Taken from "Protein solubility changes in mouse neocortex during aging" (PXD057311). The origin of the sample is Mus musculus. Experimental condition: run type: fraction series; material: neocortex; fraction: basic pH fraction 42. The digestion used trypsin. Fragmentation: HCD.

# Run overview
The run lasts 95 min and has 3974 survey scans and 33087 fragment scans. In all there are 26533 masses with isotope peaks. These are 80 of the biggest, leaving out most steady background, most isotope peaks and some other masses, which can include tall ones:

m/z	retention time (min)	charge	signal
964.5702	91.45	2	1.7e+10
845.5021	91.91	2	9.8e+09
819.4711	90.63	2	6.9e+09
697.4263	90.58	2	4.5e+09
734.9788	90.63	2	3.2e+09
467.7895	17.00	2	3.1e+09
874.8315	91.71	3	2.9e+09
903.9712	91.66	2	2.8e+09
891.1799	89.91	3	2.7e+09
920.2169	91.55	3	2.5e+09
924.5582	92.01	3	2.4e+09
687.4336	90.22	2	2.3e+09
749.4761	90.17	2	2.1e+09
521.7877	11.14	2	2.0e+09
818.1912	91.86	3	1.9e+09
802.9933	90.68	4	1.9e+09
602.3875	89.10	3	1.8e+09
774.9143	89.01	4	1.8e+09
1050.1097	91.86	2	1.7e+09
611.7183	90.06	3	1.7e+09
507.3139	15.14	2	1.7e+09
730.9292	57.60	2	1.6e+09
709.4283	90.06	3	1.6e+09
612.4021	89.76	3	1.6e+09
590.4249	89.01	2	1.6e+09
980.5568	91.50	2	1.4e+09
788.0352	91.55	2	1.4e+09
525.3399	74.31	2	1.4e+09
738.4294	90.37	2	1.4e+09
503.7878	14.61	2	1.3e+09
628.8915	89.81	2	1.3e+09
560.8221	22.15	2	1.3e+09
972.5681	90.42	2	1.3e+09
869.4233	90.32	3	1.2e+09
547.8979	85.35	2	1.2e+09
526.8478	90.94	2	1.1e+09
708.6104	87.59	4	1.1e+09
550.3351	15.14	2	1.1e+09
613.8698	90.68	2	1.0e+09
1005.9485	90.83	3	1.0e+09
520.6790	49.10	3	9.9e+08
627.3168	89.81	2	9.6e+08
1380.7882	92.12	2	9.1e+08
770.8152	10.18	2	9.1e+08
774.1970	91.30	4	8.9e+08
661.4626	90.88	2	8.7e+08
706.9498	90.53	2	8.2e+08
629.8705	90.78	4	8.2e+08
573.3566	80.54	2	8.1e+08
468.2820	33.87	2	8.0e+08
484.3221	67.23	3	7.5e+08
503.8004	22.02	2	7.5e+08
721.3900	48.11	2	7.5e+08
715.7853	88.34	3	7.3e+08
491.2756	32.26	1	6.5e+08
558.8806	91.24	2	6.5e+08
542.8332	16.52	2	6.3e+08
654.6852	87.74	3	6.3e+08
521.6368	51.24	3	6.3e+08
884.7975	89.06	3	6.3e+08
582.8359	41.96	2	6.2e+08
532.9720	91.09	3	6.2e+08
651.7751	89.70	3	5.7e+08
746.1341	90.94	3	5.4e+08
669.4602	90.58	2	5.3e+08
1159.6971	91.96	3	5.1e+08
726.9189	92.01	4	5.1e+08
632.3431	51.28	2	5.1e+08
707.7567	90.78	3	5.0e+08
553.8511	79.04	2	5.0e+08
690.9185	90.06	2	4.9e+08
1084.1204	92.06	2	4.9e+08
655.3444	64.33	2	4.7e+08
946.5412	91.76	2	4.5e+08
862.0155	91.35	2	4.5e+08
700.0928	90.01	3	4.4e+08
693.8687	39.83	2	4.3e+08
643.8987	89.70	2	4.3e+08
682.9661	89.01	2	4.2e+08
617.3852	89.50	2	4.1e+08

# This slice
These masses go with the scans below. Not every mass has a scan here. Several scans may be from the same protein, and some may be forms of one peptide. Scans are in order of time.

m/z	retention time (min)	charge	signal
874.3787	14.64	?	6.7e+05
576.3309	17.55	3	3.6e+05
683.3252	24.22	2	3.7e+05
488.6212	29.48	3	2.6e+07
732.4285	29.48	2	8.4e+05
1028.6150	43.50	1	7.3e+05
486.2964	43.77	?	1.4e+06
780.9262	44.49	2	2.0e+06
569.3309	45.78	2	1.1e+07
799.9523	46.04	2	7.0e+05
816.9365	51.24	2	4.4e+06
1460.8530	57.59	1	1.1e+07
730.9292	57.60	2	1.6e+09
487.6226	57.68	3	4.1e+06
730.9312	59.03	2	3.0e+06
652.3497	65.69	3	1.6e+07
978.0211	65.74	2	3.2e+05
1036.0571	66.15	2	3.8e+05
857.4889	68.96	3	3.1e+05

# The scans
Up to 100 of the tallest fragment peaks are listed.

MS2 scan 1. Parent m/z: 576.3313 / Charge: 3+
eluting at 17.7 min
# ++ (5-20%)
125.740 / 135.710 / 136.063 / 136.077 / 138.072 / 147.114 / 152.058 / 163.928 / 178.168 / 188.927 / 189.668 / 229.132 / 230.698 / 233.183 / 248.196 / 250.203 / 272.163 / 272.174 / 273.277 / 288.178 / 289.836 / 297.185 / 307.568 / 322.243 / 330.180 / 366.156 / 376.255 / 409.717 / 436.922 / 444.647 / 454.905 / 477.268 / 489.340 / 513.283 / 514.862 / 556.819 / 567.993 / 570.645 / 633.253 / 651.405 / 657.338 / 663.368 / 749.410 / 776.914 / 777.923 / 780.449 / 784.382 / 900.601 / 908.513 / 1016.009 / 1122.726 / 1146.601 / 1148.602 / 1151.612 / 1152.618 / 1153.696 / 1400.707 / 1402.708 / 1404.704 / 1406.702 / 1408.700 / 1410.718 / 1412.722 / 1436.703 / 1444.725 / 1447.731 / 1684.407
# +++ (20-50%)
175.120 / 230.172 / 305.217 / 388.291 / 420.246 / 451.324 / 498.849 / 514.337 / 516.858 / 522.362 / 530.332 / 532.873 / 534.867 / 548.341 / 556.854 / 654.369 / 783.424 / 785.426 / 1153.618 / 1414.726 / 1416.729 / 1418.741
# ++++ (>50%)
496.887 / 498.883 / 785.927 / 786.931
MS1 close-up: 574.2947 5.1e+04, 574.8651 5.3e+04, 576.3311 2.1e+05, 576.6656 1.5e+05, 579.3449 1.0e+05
Fragment assignments: y1 +K[TMTpro] (451.324), y2 +A (522.362), y3 +E (651.405), y4 +E (780.449), y5 +Q (908.513), y9++ (654.369), b1 +[TMTpro]-D (420.246), b2 +G (477.268), b4 +VS (663.368), a3 (548.341), cleaved tag (305.217)
Rank 1: [TMTpro]-DGVSRQEEAK[TMTpro]
Estimated confidence: 0.90
From: a variant or close relative of Microtubule-associated protein 4 (Map4, P27546)

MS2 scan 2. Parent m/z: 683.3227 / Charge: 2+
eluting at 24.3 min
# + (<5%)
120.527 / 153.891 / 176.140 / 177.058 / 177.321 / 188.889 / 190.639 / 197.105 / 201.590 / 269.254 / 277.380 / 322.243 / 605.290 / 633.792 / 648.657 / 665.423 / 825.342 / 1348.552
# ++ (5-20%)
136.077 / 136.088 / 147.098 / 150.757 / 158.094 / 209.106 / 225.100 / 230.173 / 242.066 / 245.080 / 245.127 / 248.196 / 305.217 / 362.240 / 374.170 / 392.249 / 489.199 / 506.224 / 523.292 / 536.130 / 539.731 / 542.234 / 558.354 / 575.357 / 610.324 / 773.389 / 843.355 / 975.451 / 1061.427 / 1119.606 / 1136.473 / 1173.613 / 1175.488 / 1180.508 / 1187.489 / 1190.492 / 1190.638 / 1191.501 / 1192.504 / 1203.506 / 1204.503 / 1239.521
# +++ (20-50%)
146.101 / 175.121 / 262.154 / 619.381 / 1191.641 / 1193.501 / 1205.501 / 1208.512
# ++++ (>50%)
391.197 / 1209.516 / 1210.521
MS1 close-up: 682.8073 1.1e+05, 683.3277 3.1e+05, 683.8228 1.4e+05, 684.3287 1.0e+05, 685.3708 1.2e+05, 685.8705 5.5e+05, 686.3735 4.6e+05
Fragment assignments: y1 +R (175.121), y2 +S (262.154), y3 +E (391.197), y4 +D (506.224), y7 +SYS (843.355), b1 +[TMTpro]-S (392.249), b2 +M (523.292), b3 +S (610.324), b4 +Y (773.389), b6 +SD (975.451), y1-NH3 (158.094), y2-NH3 (245.127), y3-NH3 (374.170), y4-NH3 (489.199), y7-H2O (825.342), Imm-Y (136.077), cleaved tag (305.217)
Rank 1: [TMTpro]-SMSYSDESR
Estimated confidence: 0.99
From: Serine/threonine-protein kinase SMG1 (Smg1, Q8BKX6)

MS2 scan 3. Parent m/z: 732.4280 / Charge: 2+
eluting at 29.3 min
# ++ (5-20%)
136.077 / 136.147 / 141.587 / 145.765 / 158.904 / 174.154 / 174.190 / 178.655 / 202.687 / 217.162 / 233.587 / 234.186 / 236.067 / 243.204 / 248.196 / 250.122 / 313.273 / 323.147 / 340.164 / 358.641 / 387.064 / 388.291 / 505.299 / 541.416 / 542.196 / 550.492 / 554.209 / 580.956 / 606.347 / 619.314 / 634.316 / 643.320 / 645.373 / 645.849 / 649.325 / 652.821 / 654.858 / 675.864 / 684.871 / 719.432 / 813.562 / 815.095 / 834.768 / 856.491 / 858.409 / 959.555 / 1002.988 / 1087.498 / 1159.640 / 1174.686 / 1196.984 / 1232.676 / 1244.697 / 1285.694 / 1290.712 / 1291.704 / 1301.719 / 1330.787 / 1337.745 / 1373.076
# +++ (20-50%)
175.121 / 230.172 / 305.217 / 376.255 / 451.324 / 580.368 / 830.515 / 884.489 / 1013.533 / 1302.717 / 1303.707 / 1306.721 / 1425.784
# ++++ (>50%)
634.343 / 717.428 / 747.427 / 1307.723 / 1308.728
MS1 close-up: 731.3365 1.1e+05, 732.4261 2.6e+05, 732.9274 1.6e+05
Fragment assignments: y1 +K[TMTpro] (451.324), y2 +E (580.368), y3 +H (717.428), y4 +L (830.515), y5 +E (959.555), b1 +[TMTpro]-A (376.255), b2 +E (505.299), b3 +E (634.343), b4 +L (747.427), b5 +H (884.489), b6 +E (1013.533), a3 (606.347), a4 (719.432), a5 (856.491), cleaved tag (305.217)
Rank 1: [TMTpro]-AEELHEK[TMTpro]
Estimated confidence: 0.99
From: Tyrosine-protein phosphatase non-receptor type 5 (Ptpn5, P54830)

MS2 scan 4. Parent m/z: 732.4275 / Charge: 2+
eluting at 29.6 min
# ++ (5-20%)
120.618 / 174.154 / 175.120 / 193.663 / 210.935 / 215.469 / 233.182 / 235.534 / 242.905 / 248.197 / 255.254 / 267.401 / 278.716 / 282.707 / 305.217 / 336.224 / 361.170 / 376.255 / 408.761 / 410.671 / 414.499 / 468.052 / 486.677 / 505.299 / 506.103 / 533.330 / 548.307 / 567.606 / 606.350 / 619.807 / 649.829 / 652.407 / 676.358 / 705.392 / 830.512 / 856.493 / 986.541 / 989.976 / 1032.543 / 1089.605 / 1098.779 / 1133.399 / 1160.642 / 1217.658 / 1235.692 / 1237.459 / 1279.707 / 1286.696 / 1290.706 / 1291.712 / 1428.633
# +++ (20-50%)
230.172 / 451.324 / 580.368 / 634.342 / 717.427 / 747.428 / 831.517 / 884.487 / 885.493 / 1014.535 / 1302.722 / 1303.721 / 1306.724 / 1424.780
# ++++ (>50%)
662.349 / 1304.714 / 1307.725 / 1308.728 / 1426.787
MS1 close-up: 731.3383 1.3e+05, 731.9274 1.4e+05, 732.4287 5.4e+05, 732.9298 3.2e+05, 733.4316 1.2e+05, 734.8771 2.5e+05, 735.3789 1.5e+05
Same precursor as scan 3 and at about the same time. The peaks in common include scan 3's b2, b3, b4, b5, y1, y2, y3 and y4.
Fragment assignments: y1 +K[TMTpro] (451.324), y2 +E (580.368), y3 +H (717.427), y4 +L (830.512), b1 +[TMTpro]-A (376.255), b2 +E (505.299), b3 +E (634.342), b4 +L (747.428), b5 +H (884.487), a3 (606.350), a5 (856.493), cleaved tag (305.217)
Rank 1: [TMTpro]-AEELHEK[TMTpro]
Estimated confidence: 0.99
From: Tyrosine-protein phosphatase non-receptor type 5 (Ptpn5, P54830)

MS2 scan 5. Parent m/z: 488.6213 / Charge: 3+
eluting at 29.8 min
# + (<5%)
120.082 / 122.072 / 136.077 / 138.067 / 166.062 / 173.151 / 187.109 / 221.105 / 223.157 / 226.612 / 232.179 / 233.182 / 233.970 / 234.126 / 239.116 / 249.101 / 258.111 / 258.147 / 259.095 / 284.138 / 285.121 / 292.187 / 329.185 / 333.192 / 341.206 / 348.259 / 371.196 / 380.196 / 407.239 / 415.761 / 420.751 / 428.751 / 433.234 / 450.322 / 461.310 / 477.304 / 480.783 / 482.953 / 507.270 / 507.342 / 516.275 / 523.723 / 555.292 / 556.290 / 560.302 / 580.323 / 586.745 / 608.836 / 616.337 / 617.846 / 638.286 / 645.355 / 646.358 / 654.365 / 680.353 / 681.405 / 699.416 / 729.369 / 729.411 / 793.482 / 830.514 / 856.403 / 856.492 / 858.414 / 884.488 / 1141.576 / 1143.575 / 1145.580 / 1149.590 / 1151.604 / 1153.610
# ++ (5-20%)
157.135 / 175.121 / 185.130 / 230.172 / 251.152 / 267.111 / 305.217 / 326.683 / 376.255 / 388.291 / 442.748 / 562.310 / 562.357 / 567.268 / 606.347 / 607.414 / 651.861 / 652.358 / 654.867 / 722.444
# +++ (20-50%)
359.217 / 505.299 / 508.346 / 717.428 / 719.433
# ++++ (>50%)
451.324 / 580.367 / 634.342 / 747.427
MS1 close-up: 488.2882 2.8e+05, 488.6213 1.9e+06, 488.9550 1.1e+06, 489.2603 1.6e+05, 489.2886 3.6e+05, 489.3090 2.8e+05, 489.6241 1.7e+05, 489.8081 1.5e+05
The same neutral mass as scan 3, at another charge. Shared peaks include that scan's b2, b3, b4, b5, y1, y2, y3 and y4.
Fragment assignments: y1 +K[TMTpro] (451.324), y2 +E (580.367), y3 +H (717.428), y3++ (359.217), y4 +L (830.514), y4++ (415.761), b1 +[TMTpro]-A (376.255), b2 +E (505.299), b3 +E (634.342), b4 +L (747.427), b5 +H (884.488), b5++ (442.748), b6++ +E (507.270), y2-H2O (562.357), y3-H2O (699.416), b3-H2O (616.337), b4-H2O (729.411), a1 (348.259), a2 (477.304), a3 (606.347), a4 (719.433), a5 (856.492), int LH-CO (223.157), int HE-CO (239.116), int HE-H2O (249.101), int LH (251.152), int EE (259.095), int HE (267.111), int ELH (380.196), cleaved tag (305.217)
Rank 1: [TMTpro]-AEELHEK[TMTpro]
Estimated confidence: 0.99
From: Tyrosine-protein phosphatase non-receptor type 5 (Ptpn5, P54830)

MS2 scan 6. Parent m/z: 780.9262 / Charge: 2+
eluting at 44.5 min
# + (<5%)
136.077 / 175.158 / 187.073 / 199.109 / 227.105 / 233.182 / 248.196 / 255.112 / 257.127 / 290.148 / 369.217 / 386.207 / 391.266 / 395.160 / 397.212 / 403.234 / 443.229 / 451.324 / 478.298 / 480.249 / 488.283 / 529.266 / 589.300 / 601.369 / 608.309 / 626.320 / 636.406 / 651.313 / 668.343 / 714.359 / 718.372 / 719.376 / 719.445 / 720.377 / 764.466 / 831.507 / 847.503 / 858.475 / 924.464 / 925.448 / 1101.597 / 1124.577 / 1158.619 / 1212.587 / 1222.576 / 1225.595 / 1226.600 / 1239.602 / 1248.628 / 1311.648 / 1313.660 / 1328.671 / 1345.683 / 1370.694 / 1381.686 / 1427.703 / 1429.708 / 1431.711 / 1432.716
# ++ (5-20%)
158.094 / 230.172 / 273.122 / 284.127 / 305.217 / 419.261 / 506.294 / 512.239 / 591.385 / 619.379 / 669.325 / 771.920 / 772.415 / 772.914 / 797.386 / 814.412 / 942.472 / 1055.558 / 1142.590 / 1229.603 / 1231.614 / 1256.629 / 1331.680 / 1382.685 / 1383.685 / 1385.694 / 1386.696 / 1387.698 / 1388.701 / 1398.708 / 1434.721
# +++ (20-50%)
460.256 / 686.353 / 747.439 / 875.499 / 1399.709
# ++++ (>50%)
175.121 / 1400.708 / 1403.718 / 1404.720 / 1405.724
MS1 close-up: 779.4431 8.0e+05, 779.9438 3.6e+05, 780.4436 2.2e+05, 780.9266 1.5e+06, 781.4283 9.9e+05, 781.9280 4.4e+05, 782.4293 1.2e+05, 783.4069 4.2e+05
Fragment assignments: y1 +R (175.121), y2 +D (290.148), y3 +I (403.234), y4 +G (460.256), y5 +E (589.300), y6 +P (686.353), y7 +Q (814.412), y8 +Q (942.472), y9 +L (1055.558), y10 +S (1142.590), b1 +[TMTpro]-N (419.261), b2 +S (506.294), b3 +L (619.379), b4 +Q (747.439), b5 +Q (875.499), b7 +PE (1101.597), b8 +G (1158.619), y1-NH3 (158.094), y2-NH3 (273.122), y3-NH3 (386.207), y4-NH3 (443.229), y6-H2O (668.343), y6-NH3 (669.325), y7-NH3 (797.386), y8-H2O (924.464), y8-NH3 (925.448), y10-H2O (1124.577), b2-H2O (488.283), b3-H2O (601.369), b5-NH3 (858.475), a1 (391.266), a2 (478.298), a3 (591.385), a4 (719.445), a5 (847.503), parent-H2O++ (771.920), parent-NH3++ (772.415), int PEG (284.127), int PEGI (397.212), int PEGID (512.239), cleaved tag (305.217), parent-NH3++ 13C (772.914)
Rank 1: [TMTpro]-NSLQQPEGIDR
Estimated confidence: 0.99
From: Dual specificity calcium/calmodulin-dependent 3',5'-cyclic nucleotide phosphodiesterase 1A (Pde1a, Q61481)

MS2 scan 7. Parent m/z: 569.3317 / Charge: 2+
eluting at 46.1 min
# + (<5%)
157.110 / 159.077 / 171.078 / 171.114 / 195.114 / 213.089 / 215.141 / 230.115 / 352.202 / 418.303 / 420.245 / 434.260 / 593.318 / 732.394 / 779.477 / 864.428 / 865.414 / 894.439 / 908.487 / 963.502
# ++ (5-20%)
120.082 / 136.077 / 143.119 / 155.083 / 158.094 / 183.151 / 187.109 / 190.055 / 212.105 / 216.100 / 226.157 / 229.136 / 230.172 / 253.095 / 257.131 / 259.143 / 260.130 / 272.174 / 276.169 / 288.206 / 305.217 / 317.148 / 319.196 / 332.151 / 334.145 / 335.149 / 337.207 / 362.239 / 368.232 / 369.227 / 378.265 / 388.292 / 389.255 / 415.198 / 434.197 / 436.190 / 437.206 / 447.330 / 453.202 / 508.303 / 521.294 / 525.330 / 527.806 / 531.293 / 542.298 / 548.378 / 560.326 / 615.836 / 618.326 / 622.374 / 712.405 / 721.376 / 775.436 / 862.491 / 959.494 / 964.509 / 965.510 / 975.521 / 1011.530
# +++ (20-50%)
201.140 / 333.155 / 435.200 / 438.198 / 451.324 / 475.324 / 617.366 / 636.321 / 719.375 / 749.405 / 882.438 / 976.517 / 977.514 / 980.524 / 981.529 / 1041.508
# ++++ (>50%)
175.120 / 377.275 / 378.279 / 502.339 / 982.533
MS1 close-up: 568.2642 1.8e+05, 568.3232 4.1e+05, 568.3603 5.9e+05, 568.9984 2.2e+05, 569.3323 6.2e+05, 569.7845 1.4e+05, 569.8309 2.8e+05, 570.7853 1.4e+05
Fragment assignments: y1 +R (175.120), y2 +T (276.169), y3 +I (389.255), y4 +L (502.339), y5 +D (617.366), y6 +D (732.394), b2 +[TMTpro]-TD (521.294), b3 +D (636.321), b4 +L (749.405), b5 +I (862.491), y1-H2O (157.110), y1-NH3 (158.094), y2-NH3 (259.143), parent-H2O++ (560.326), cleaved tag (305.217)
Rank 1: [TMTpro]-TDDLITR
Estimated confidence: 0.99
From: CCR4-NOT transcription complex subunit 1 (Cnot1, Q6ZQ08)

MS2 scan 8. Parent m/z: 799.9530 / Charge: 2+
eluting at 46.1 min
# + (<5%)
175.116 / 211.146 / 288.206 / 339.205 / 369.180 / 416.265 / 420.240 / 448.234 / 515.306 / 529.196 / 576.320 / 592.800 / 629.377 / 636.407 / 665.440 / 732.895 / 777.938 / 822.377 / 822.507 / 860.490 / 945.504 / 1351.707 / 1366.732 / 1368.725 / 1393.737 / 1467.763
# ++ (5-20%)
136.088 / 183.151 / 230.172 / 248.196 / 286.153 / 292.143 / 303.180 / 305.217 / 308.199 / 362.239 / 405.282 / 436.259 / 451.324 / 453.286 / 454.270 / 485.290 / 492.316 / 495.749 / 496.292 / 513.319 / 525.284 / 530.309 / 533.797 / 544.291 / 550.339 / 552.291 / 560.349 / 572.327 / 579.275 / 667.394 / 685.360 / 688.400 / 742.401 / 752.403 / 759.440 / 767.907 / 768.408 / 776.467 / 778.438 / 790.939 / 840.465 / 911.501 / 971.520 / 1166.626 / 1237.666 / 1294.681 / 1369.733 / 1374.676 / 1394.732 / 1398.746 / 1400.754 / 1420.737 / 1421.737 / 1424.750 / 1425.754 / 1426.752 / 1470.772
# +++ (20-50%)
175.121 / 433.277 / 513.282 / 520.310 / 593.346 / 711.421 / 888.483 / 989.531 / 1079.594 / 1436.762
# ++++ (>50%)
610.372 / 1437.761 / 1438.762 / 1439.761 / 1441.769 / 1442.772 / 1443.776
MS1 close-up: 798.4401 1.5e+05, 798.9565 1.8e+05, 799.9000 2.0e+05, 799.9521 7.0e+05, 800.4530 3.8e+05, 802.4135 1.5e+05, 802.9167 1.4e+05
Fragment assignments: y1 +R (175.121), y2 +Q (303.180), y3 +L (416.265), y4 +P (513.319), y5 +P (610.372), y6 +T (711.421), y7 +E (840.465), y8 +A (911.501), y10 +PA (1079.594), y11 +S (1166.626), y12 +A (1237.666), b1 +[TMTpro]-G (362.239), b2 +A (433.277), b3 +S (520.310), b5 +PA (688.400), b6 +A (759.440), b7 +E (888.483), b8 +T (989.531), y2-NH3 (286.153), y4-NH3 (496.292), y5-NH3 (593.346), b8-H2O (971.520), a2 (405.282), a3 (492.316), a7 (860.490), parent-H2O++ (790.939), int PPL (308.199), int PLQ (339.205), int PAAE (369.180), int PPLQ (436.259), cleaved tag (305.217)
Rank 1: [TMTpro]-GASPAAETPPLQR
Estimated confidence: 0.99
From: Epidermal growth factor receptor kinase substrate 8-like protein 1 (Eps8l1, Q8R5F8)

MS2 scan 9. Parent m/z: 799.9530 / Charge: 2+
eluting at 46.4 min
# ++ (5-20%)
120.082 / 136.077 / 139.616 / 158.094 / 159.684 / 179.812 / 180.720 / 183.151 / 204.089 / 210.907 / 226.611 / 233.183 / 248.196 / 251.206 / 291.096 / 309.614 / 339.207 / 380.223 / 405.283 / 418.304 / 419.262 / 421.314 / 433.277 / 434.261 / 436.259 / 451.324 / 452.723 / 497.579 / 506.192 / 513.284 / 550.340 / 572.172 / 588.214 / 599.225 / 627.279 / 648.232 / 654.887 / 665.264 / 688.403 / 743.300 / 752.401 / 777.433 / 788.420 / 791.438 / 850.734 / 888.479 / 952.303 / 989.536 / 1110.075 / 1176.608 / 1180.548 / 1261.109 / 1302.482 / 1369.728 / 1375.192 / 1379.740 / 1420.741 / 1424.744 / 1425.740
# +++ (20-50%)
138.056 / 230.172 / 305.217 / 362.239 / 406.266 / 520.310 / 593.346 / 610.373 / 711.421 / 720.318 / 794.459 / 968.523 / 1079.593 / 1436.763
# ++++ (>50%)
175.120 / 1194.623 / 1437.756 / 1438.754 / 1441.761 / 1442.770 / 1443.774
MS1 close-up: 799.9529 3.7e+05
Same precursor as scan 8 and at about the same time. Shared peaks include that scan's b3, b5, b7, b8, y1, y5, y6 and y10.
Fragment assignments: y1 +R (175.120), y5 (610.373), y6 +T (711.421), y10 (1079.593), b1 +[TMTpro]-G (362.239), b2 +A (433.277), b3 +S (520.310), b5 +PA (688.403), b7 +AE (888.479), b8 +T (989.536), y1-NH3 (158.094), y5-NH3 (593.346), a2 (405.283), parent-NH3++ (791.438), int PLQ (339.207), int PPLQ (436.259), cleaved tag (305.217)
Rank 1: [TMTpro]-GASPAAETPPLQR
Estimated confidence: 0.99
From: Epidermal growth factor receptor kinase substrate 8-like protein 1 (Eps8l1, Q8R5F8)

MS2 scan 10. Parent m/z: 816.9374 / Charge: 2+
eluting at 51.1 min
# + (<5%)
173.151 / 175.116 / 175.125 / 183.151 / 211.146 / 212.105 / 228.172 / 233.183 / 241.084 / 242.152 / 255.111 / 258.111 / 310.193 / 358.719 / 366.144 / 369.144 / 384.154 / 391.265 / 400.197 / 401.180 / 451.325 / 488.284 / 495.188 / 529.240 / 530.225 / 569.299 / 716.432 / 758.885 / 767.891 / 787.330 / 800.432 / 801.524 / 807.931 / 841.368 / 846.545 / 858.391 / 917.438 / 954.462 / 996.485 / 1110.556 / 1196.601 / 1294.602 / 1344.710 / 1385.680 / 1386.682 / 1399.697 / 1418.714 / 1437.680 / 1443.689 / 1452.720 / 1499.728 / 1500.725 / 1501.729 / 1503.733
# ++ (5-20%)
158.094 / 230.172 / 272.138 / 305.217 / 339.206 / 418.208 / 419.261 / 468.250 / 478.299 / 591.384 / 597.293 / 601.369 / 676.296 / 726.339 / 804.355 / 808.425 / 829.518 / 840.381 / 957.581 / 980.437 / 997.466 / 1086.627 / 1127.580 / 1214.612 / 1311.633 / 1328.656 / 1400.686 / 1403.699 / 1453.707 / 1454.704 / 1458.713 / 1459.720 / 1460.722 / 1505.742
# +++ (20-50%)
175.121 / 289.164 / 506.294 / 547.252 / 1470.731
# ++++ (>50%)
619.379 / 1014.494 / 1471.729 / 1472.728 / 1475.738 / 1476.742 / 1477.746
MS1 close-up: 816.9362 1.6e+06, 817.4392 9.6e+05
Fragment assignments: y1 +R (175.121), y2 +N (289.164), y3 +E (418.208), y4 +E (547.252), y5 +E (676.296), y6 +Q (804.355), y7 +L (917.438), y8 +P (1014.494), y9 +L (1127.580), y10 +S (1214.612), b1 +[TMTpro]-N (419.261), b2 +S (506.294), b3 +L (619.379), b4 +P (716.432), b5 +L (829.518), b6 +Q (957.581), b7 +E (1086.627), b9 +EE (1344.710), y1-NH3 (158.094), y2-NH3 (272.138), y3-H2O (400.197), y3-NH3 (401.180), y4-H2O (529.240), y4-NH3 (530.225), y6-NH3 (787.330), y8-H2O (996.485), y8-NH3 (997.466), y9-NH3 (1110.556), y10-H2O (1196.601), b2-H2O (488.284), b3-H2O (601.369), a1 (391.265), a2 (478.299), a3 (591.384), a5 (801.524), parent-H2O++ (807.931), parent-NH3++ (808.425), int LP-CO (183.151), int LP (211.146), int LQ (242.152), int QE (258.111), int PLQ (339.206), int PLQE (468.250), int PLQEE (597.293), int PLQEEE (726.339), cleaved tag (305.217)
Rank 1: [TMTpro]-NSLPLQEEENR
Estimated confidence: 0.99
From: Cell surface glycoprotein MUC18 (Mcam, Q8R2Y2)

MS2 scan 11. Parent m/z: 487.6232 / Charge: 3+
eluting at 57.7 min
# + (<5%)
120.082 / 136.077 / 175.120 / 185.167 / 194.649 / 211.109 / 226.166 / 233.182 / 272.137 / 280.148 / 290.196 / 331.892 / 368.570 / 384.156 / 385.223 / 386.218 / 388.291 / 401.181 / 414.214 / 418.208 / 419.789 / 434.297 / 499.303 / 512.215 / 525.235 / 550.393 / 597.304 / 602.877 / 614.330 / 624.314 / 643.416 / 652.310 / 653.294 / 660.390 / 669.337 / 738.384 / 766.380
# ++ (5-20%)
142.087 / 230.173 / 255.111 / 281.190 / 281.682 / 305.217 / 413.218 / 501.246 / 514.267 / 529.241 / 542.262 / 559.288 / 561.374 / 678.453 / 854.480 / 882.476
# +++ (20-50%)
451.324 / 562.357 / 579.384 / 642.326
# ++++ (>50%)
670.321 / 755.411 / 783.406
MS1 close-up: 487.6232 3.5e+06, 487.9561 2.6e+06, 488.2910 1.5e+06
Fragment assignments: y1 +K[TMTpro] (451.324), y1++ (226.166), y2 +Q (579.384), y2++ (290.196), y3 +V (678.453), y7++ (602.877), y8++ +D (660.390), b1 +[Acetyl]-V (142.087), b3 +DR (413.218), b4 +E (542.262), b5 +Q (670.321), b6 +L (783.406), b7 +V (882.476), y1-NH3 (434.297), y2-H2O (561.374), y2-NH3 (562.357), y2-NH3++ (281.682), b4-NH3 (525.235), b5-H2O (652.310), b5-NH3 (653.294), b6-NH3 (766.380), a3 (385.223), a4 (514.267), a5 (642.326), a6 (755.411), a7 (854.480), int DR (272.137), int DRE (401.181), int REQ (414.214), int DREQ (529.241), cleaved tag (305.217)
Rank 1: [Acetyl]-VDREQLVQK[TMTpro]
Estimated confidence: 0.99
From: 14-3-3 protein gamma (Ywhag, P61982)

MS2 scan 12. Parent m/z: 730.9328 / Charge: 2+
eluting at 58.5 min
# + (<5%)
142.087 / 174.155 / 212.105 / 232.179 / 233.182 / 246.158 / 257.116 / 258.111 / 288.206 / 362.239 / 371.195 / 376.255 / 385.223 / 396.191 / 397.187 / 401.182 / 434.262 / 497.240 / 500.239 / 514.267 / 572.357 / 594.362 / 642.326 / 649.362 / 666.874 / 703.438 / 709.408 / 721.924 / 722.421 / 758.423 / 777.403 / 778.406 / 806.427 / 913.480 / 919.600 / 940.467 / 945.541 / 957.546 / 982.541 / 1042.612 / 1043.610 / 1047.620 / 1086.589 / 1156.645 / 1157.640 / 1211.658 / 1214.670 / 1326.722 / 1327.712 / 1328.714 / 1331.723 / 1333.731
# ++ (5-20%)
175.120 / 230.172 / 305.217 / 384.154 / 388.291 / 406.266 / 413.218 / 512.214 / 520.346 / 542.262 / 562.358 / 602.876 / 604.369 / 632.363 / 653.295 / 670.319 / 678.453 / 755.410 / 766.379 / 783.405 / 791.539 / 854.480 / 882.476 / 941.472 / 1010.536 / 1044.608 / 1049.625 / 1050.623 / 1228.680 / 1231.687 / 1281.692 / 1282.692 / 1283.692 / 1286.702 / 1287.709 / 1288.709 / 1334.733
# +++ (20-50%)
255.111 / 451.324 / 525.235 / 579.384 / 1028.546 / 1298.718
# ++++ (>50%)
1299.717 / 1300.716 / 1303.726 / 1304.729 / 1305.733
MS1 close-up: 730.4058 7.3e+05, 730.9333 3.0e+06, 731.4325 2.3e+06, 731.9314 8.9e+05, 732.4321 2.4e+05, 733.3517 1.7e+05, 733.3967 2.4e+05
The same neutral mass as scan 11, in a different charge state. The peaks in common include scan 11's b4, b5, b6, b7, y1, y2, y3 and y7++.
Fragment assignments: y1 +K[TMTpro] (451.324), y2 +Q (579.384), y3 +V (678.453), y4 +L (791.539), y5 +Q (919.600), y7++ +RE (602.876), b1 +[Acetyl]-V (142.087), b2 +D (257.116), b3 +R (413.218), b4 +E (542.262), b5 +Q (670.319), b6 +L (783.405), b7 +V (882.476), b8 +Q (1010.536), y2-NH3 (562.358), y7-NH3++ (594.362), b3-NH3 (396.191), b4-NH3 (525.235), b5-NH3 (653.295), b6-NH3 (766.379), a3 (385.223), a4 (514.267), a5 (642.326), a6 (755.410), a7 (854.480), a8 (982.541), parent-H2O++ (721.924), parent-NH3++ (722.421), int EQL (371.195), int DRE (401.182), cleaved tag (305.217)
Rank 1: [Acetyl]-VDREQLVQK[TMTpro]
Estimated confidence: 0.99
From: 14-3-3 protein gamma (Ywhag, P61982)

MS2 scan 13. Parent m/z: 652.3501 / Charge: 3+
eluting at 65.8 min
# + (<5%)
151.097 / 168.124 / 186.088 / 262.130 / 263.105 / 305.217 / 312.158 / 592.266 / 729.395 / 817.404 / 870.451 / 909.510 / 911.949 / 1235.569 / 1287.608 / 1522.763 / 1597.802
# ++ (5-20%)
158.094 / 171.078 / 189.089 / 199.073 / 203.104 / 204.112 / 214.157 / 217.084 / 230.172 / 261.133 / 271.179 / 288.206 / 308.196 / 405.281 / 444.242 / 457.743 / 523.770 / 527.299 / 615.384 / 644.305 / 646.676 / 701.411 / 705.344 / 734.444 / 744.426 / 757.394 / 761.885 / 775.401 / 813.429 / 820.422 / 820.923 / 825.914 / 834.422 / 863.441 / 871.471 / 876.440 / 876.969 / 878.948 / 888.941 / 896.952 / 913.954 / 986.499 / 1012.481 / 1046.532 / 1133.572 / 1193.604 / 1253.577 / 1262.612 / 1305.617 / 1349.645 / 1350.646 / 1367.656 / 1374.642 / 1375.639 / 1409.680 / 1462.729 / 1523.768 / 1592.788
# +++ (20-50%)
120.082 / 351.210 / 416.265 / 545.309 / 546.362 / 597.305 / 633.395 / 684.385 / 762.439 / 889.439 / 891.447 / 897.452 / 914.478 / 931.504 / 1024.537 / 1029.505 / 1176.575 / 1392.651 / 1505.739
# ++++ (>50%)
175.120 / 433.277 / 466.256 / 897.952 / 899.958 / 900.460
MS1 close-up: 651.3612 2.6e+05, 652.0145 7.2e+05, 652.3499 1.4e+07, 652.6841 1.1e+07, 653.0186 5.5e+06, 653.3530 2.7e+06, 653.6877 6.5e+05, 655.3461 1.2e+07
Fragment assignments: y1 +R (175.120), y2 +L (288.206), y3 +Q (416.265), y4 +E (545.309), y5 +R (701.411), y5++ (351.210), y7 +TE (931.504), y7++ (466.256), y8 +D (1046.532), y8++ (523.770), y9 +F (1193.604), y9++ (597.305), y11 +SE (1409.680), y11++ (705.344), y12 +L (1522.763), y12++ (761.885), b1 +[TMTpro]-Q (433.277), b2 +L (546.362), b3 +S (633.395), b4 +E (762.439), b5 +F (909.510), b6 +D (1024.537), b11++ (834.422), y1-NH3 (158.094), y2-NH3 (271.179), y4-H2O (527.299), y5-NH3 (684.385), y6-NH3 (813.429), y7-NH3 (914.478), y7-NH3++ (457.743), y8-NH3 (1029.505), y9-NH3 (1176.575), y10-NH3 (1305.617), y11-NH3 (1392.651), y12-NH3 (1505.739), b3-H2O (615.384), b4-H2O (744.426), b11-NH3++ (825.914), a1 (405.281), a4 (734.444), parent-NH3+++ (646.676), int SE-CO (189.089), int SE-H2O (199.073), int SE (217.084), int FD (263.105), Imm-F (120.082), cleaved tag (305.217), y12 13C (1523.768)
Rank 1: [TMTpro]-QLSEFDTEREQLR
Estimated confidence: 0.99
From: Cortactin-binding protein 2 (Cttnbp2, B9EJA2)

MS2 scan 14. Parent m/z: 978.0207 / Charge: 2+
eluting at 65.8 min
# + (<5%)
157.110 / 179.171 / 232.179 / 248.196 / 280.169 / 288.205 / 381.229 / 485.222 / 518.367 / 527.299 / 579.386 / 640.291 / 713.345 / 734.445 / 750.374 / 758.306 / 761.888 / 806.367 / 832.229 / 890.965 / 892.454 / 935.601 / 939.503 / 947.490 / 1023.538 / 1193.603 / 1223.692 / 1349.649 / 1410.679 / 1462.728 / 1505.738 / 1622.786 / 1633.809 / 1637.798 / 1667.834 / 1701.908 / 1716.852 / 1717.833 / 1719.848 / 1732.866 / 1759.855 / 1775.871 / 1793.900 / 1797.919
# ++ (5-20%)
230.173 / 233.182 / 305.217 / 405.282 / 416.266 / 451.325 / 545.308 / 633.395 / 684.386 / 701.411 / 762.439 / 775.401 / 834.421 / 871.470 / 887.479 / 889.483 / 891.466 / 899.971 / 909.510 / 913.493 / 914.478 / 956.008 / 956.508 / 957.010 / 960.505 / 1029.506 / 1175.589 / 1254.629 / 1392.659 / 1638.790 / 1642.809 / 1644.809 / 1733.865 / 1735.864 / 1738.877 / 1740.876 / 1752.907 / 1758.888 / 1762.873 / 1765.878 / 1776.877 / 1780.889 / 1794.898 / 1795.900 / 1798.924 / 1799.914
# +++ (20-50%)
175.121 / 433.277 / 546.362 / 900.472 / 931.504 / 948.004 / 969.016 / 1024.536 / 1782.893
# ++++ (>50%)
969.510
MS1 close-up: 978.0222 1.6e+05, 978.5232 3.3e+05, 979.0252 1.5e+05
Same neutral mass as scan 13, in a different charge state and at about the same time. Shared peaks include scan 13's y1, y2, y3, y4, y5, y7, y9 and y12++.
Fragment assignments: y1 +R (175.121), y2 +L (288.205), y3 +Q (416.266), y4 +E (545.308), y5 +R (701.411), y7 +TE (931.504), y9 +FD (1193.603), y12++ +LSE (761.888), b1 +[TMTpro]-Q (433.277), b2 +L (546.362), b3 +S (633.395), b4 +E (762.439), b5 +F (909.510), b6 +D (1024.536), b8 +TE (1254.629), b11 +REQ (1667.834), b11++ (834.421), b12++ +L (890.965), y1-H2O (157.110), y4-H2O (527.299), y5-NH3 (684.386), y7-H2O (913.493), y7-NH3 (914.478), y8-NH3 (1029.506), y9-H2O (1175.589), y11-NH3 (1392.659), y12-NH3 (1505.738), a1 (405.282), a2 (518.367), a4 (734.445), parent-H2O++ (969.016), parent-NH3++ (969.510), cleaved tag (305.217), b12++ 13C (891.466)
Rank 1: [TMTpro]-QLSEFDTEREQLR
Estimated confidence: 0.99
From: Cortactin-binding protein 2 (Cttnbp2, B9EJA2)

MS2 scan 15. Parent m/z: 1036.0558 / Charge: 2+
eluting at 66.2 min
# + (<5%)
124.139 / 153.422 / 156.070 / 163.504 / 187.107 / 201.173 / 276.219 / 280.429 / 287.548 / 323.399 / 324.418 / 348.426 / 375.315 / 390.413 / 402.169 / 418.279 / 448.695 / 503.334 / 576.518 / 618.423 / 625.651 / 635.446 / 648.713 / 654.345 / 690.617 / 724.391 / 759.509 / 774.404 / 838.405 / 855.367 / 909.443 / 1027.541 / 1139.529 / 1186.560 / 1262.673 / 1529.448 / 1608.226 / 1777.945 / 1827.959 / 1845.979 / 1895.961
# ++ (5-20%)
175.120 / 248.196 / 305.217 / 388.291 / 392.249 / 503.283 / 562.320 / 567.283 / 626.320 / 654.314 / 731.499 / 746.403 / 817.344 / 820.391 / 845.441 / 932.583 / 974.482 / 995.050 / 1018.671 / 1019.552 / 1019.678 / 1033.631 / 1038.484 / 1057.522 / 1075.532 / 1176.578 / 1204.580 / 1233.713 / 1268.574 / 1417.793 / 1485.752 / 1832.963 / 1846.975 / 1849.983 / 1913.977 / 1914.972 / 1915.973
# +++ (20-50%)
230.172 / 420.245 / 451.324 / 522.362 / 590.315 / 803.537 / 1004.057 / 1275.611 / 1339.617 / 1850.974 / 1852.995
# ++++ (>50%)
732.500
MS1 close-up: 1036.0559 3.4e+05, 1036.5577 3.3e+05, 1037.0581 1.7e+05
Fragment assignments: y1 +K[TMTpro] (451.324), y2 +A (522.362), y3 +L (635.446), y4 +P (732.500), y5 +A (803.537), y6 +E (932.583), y7 +T (1033.631), y9 +AE (1233.713), y11 +PS (1417.793), b1 +[TMTpro]-D (420.245), b2 +M[Oxidation] (567.283), b3 +S (654.314), b5 +PS (838.405), b6 +A (909.443), b7 +E (1038.484), b8 +T (1139.529), b9 +E (1268.574), b10 +A (1339.617), y3-NH3 (618.423), b2-CH4SO (503.283), b3-CH4SO (590.315), b5-CH4SO (774.404), b5-H2O (820.391), b6-CH4SO (845.441), b7-CH4SO (974.482), b8-CH4SO (1075.532), b9-CH4SO (1204.580), b10-CH4SO (1275.611), b12-CH4SO (1485.752), a1 (392.249), a3 (626.320), parent-CH4SO++ (1004.057), parent-NH3++ (1027.541), cleaved tag (305.217)
Rank 1: [TMTpro]-DM[Oxidation]SPSAETEAPLAK[TMTpro]
Estimated confidence: 0.99
From: Microtubule-associated protein 4 (Map4, P27546)

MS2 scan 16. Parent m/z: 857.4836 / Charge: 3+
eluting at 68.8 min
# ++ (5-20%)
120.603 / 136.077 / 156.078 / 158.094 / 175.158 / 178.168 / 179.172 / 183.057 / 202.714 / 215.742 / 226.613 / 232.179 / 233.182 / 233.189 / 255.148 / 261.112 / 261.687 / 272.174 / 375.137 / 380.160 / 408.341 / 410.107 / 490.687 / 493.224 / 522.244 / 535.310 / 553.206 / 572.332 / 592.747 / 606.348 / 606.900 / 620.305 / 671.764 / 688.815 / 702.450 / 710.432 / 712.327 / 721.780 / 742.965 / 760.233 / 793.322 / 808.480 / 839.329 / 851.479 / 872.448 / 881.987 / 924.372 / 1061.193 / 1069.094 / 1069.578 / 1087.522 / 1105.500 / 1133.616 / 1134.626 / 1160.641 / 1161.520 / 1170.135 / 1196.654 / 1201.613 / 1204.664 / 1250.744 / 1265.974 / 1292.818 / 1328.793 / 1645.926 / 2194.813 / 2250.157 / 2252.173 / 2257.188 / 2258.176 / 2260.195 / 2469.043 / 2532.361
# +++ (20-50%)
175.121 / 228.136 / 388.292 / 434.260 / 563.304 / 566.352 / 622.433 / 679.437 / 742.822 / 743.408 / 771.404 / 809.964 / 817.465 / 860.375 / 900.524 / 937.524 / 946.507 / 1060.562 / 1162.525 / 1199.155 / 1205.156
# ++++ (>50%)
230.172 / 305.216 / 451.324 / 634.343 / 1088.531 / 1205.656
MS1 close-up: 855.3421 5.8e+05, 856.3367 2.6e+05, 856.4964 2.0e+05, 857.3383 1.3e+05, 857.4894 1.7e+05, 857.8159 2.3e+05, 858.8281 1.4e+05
Fragment assignments: y1 +K[TMTpro] (451.324), y2 +D (566.352), y3 +I (679.437), y4 +E (808.480), y5 +E (937.524), y10++ (900.524), y13++ +EAH (1069.094), b1 +[TMTpro]-E (434.260), b2 +E (563.304), b3 +A (634.343), b4 +H (771.404), b5 +T (872.448), b7 +TD (1088.531), b8 +L (1201.613), b9++ +K[TMTpro] (817.465), b10++ +E (881.987), b11++ +E (946.507), b13++ +ID (1060.562), a2 (535.310), a3 (606.348), a4 (743.408), parent-H2O+++ (851.479), cleaved tag (305.216)
Rank 1: [TMTpro]-EEAHTTDLK[TMTpro]EEIDK[TMTpro]
Estimated confidence: 0.99
From: Cortactin-binding protein 2 (Cttnbp2, B9EJA2)

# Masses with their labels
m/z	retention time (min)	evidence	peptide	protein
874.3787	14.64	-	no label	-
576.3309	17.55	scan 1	[TMTpro]-DGVSRQEEAK[TMTpro]	a variant or close relative of Map4
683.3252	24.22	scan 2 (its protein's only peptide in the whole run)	[TMTpro]-SMSYSDESR	Smg1 (rests on one peptide)
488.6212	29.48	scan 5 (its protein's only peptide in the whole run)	[TMTpro]-AEELHEK[TMTpro]	Ptpn5 (rests on one peptide)
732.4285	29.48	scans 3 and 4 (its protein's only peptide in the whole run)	[TMTpro]-AEELHEK[TMTpro]	Ptpn5 (rests on one peptide)
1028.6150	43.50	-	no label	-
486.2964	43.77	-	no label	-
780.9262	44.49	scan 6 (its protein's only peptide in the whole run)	[TMTpro]-NSLQQPEGIDR	Pde1a (rests on one peptide)
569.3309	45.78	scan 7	[TMTpro]-TDDLITR	Cnot1
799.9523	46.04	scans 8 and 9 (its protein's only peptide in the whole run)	[TMTpro]-GASPAAETPPLQR	Eps8l1 (rests on one peptide)
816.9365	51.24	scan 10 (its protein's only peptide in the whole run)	[TMTpro]-NSLPLQEEENR	Mcam (rests on one peptide)
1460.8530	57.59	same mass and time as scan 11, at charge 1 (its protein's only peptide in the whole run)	[Acetyl]-VDREQLVQK[TMTpro]	Ywhag (rests on one peptide)
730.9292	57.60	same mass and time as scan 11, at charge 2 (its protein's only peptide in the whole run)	[Acetyl]-VDREQLVQK[TMTpro]	Ywhag (rests on one peptide)
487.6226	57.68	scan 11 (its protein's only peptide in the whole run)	[Acetyl]-VDREQLVQK[TMTpro]	Ywhag (rests on one peptide)
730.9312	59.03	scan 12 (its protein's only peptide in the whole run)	[Acetyl]-VDREQLVQK[TMTpro]	Ywhag (rests on one peptide)
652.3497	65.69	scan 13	[TMTpro]-QLSEFDTEREQLR	Cttnbp2
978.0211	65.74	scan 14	[TMTpro]-QLSEFDTEREQLR	Cttnbp2
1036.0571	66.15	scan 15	[TMTpro]-DM[Oxidation]SPSAETEAPLAK[TMTpro]	Map4
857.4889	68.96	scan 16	[TMTpro]-EEAHTTDLK[TMTpro]EEIDK[TMTpro]	Cttnbp2

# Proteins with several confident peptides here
- Scans 1 and 15: 2 peptides of Microtubule-associated protein 4 (Map4, P27546) or of its close relatives.
- Scans 13, 14 and 16: 2 peptides of Cortactin-binding protein 2 (Cttnbp2, B9EJA2). These scans cover residues 229-241 and 247-260 of its 1648 residues.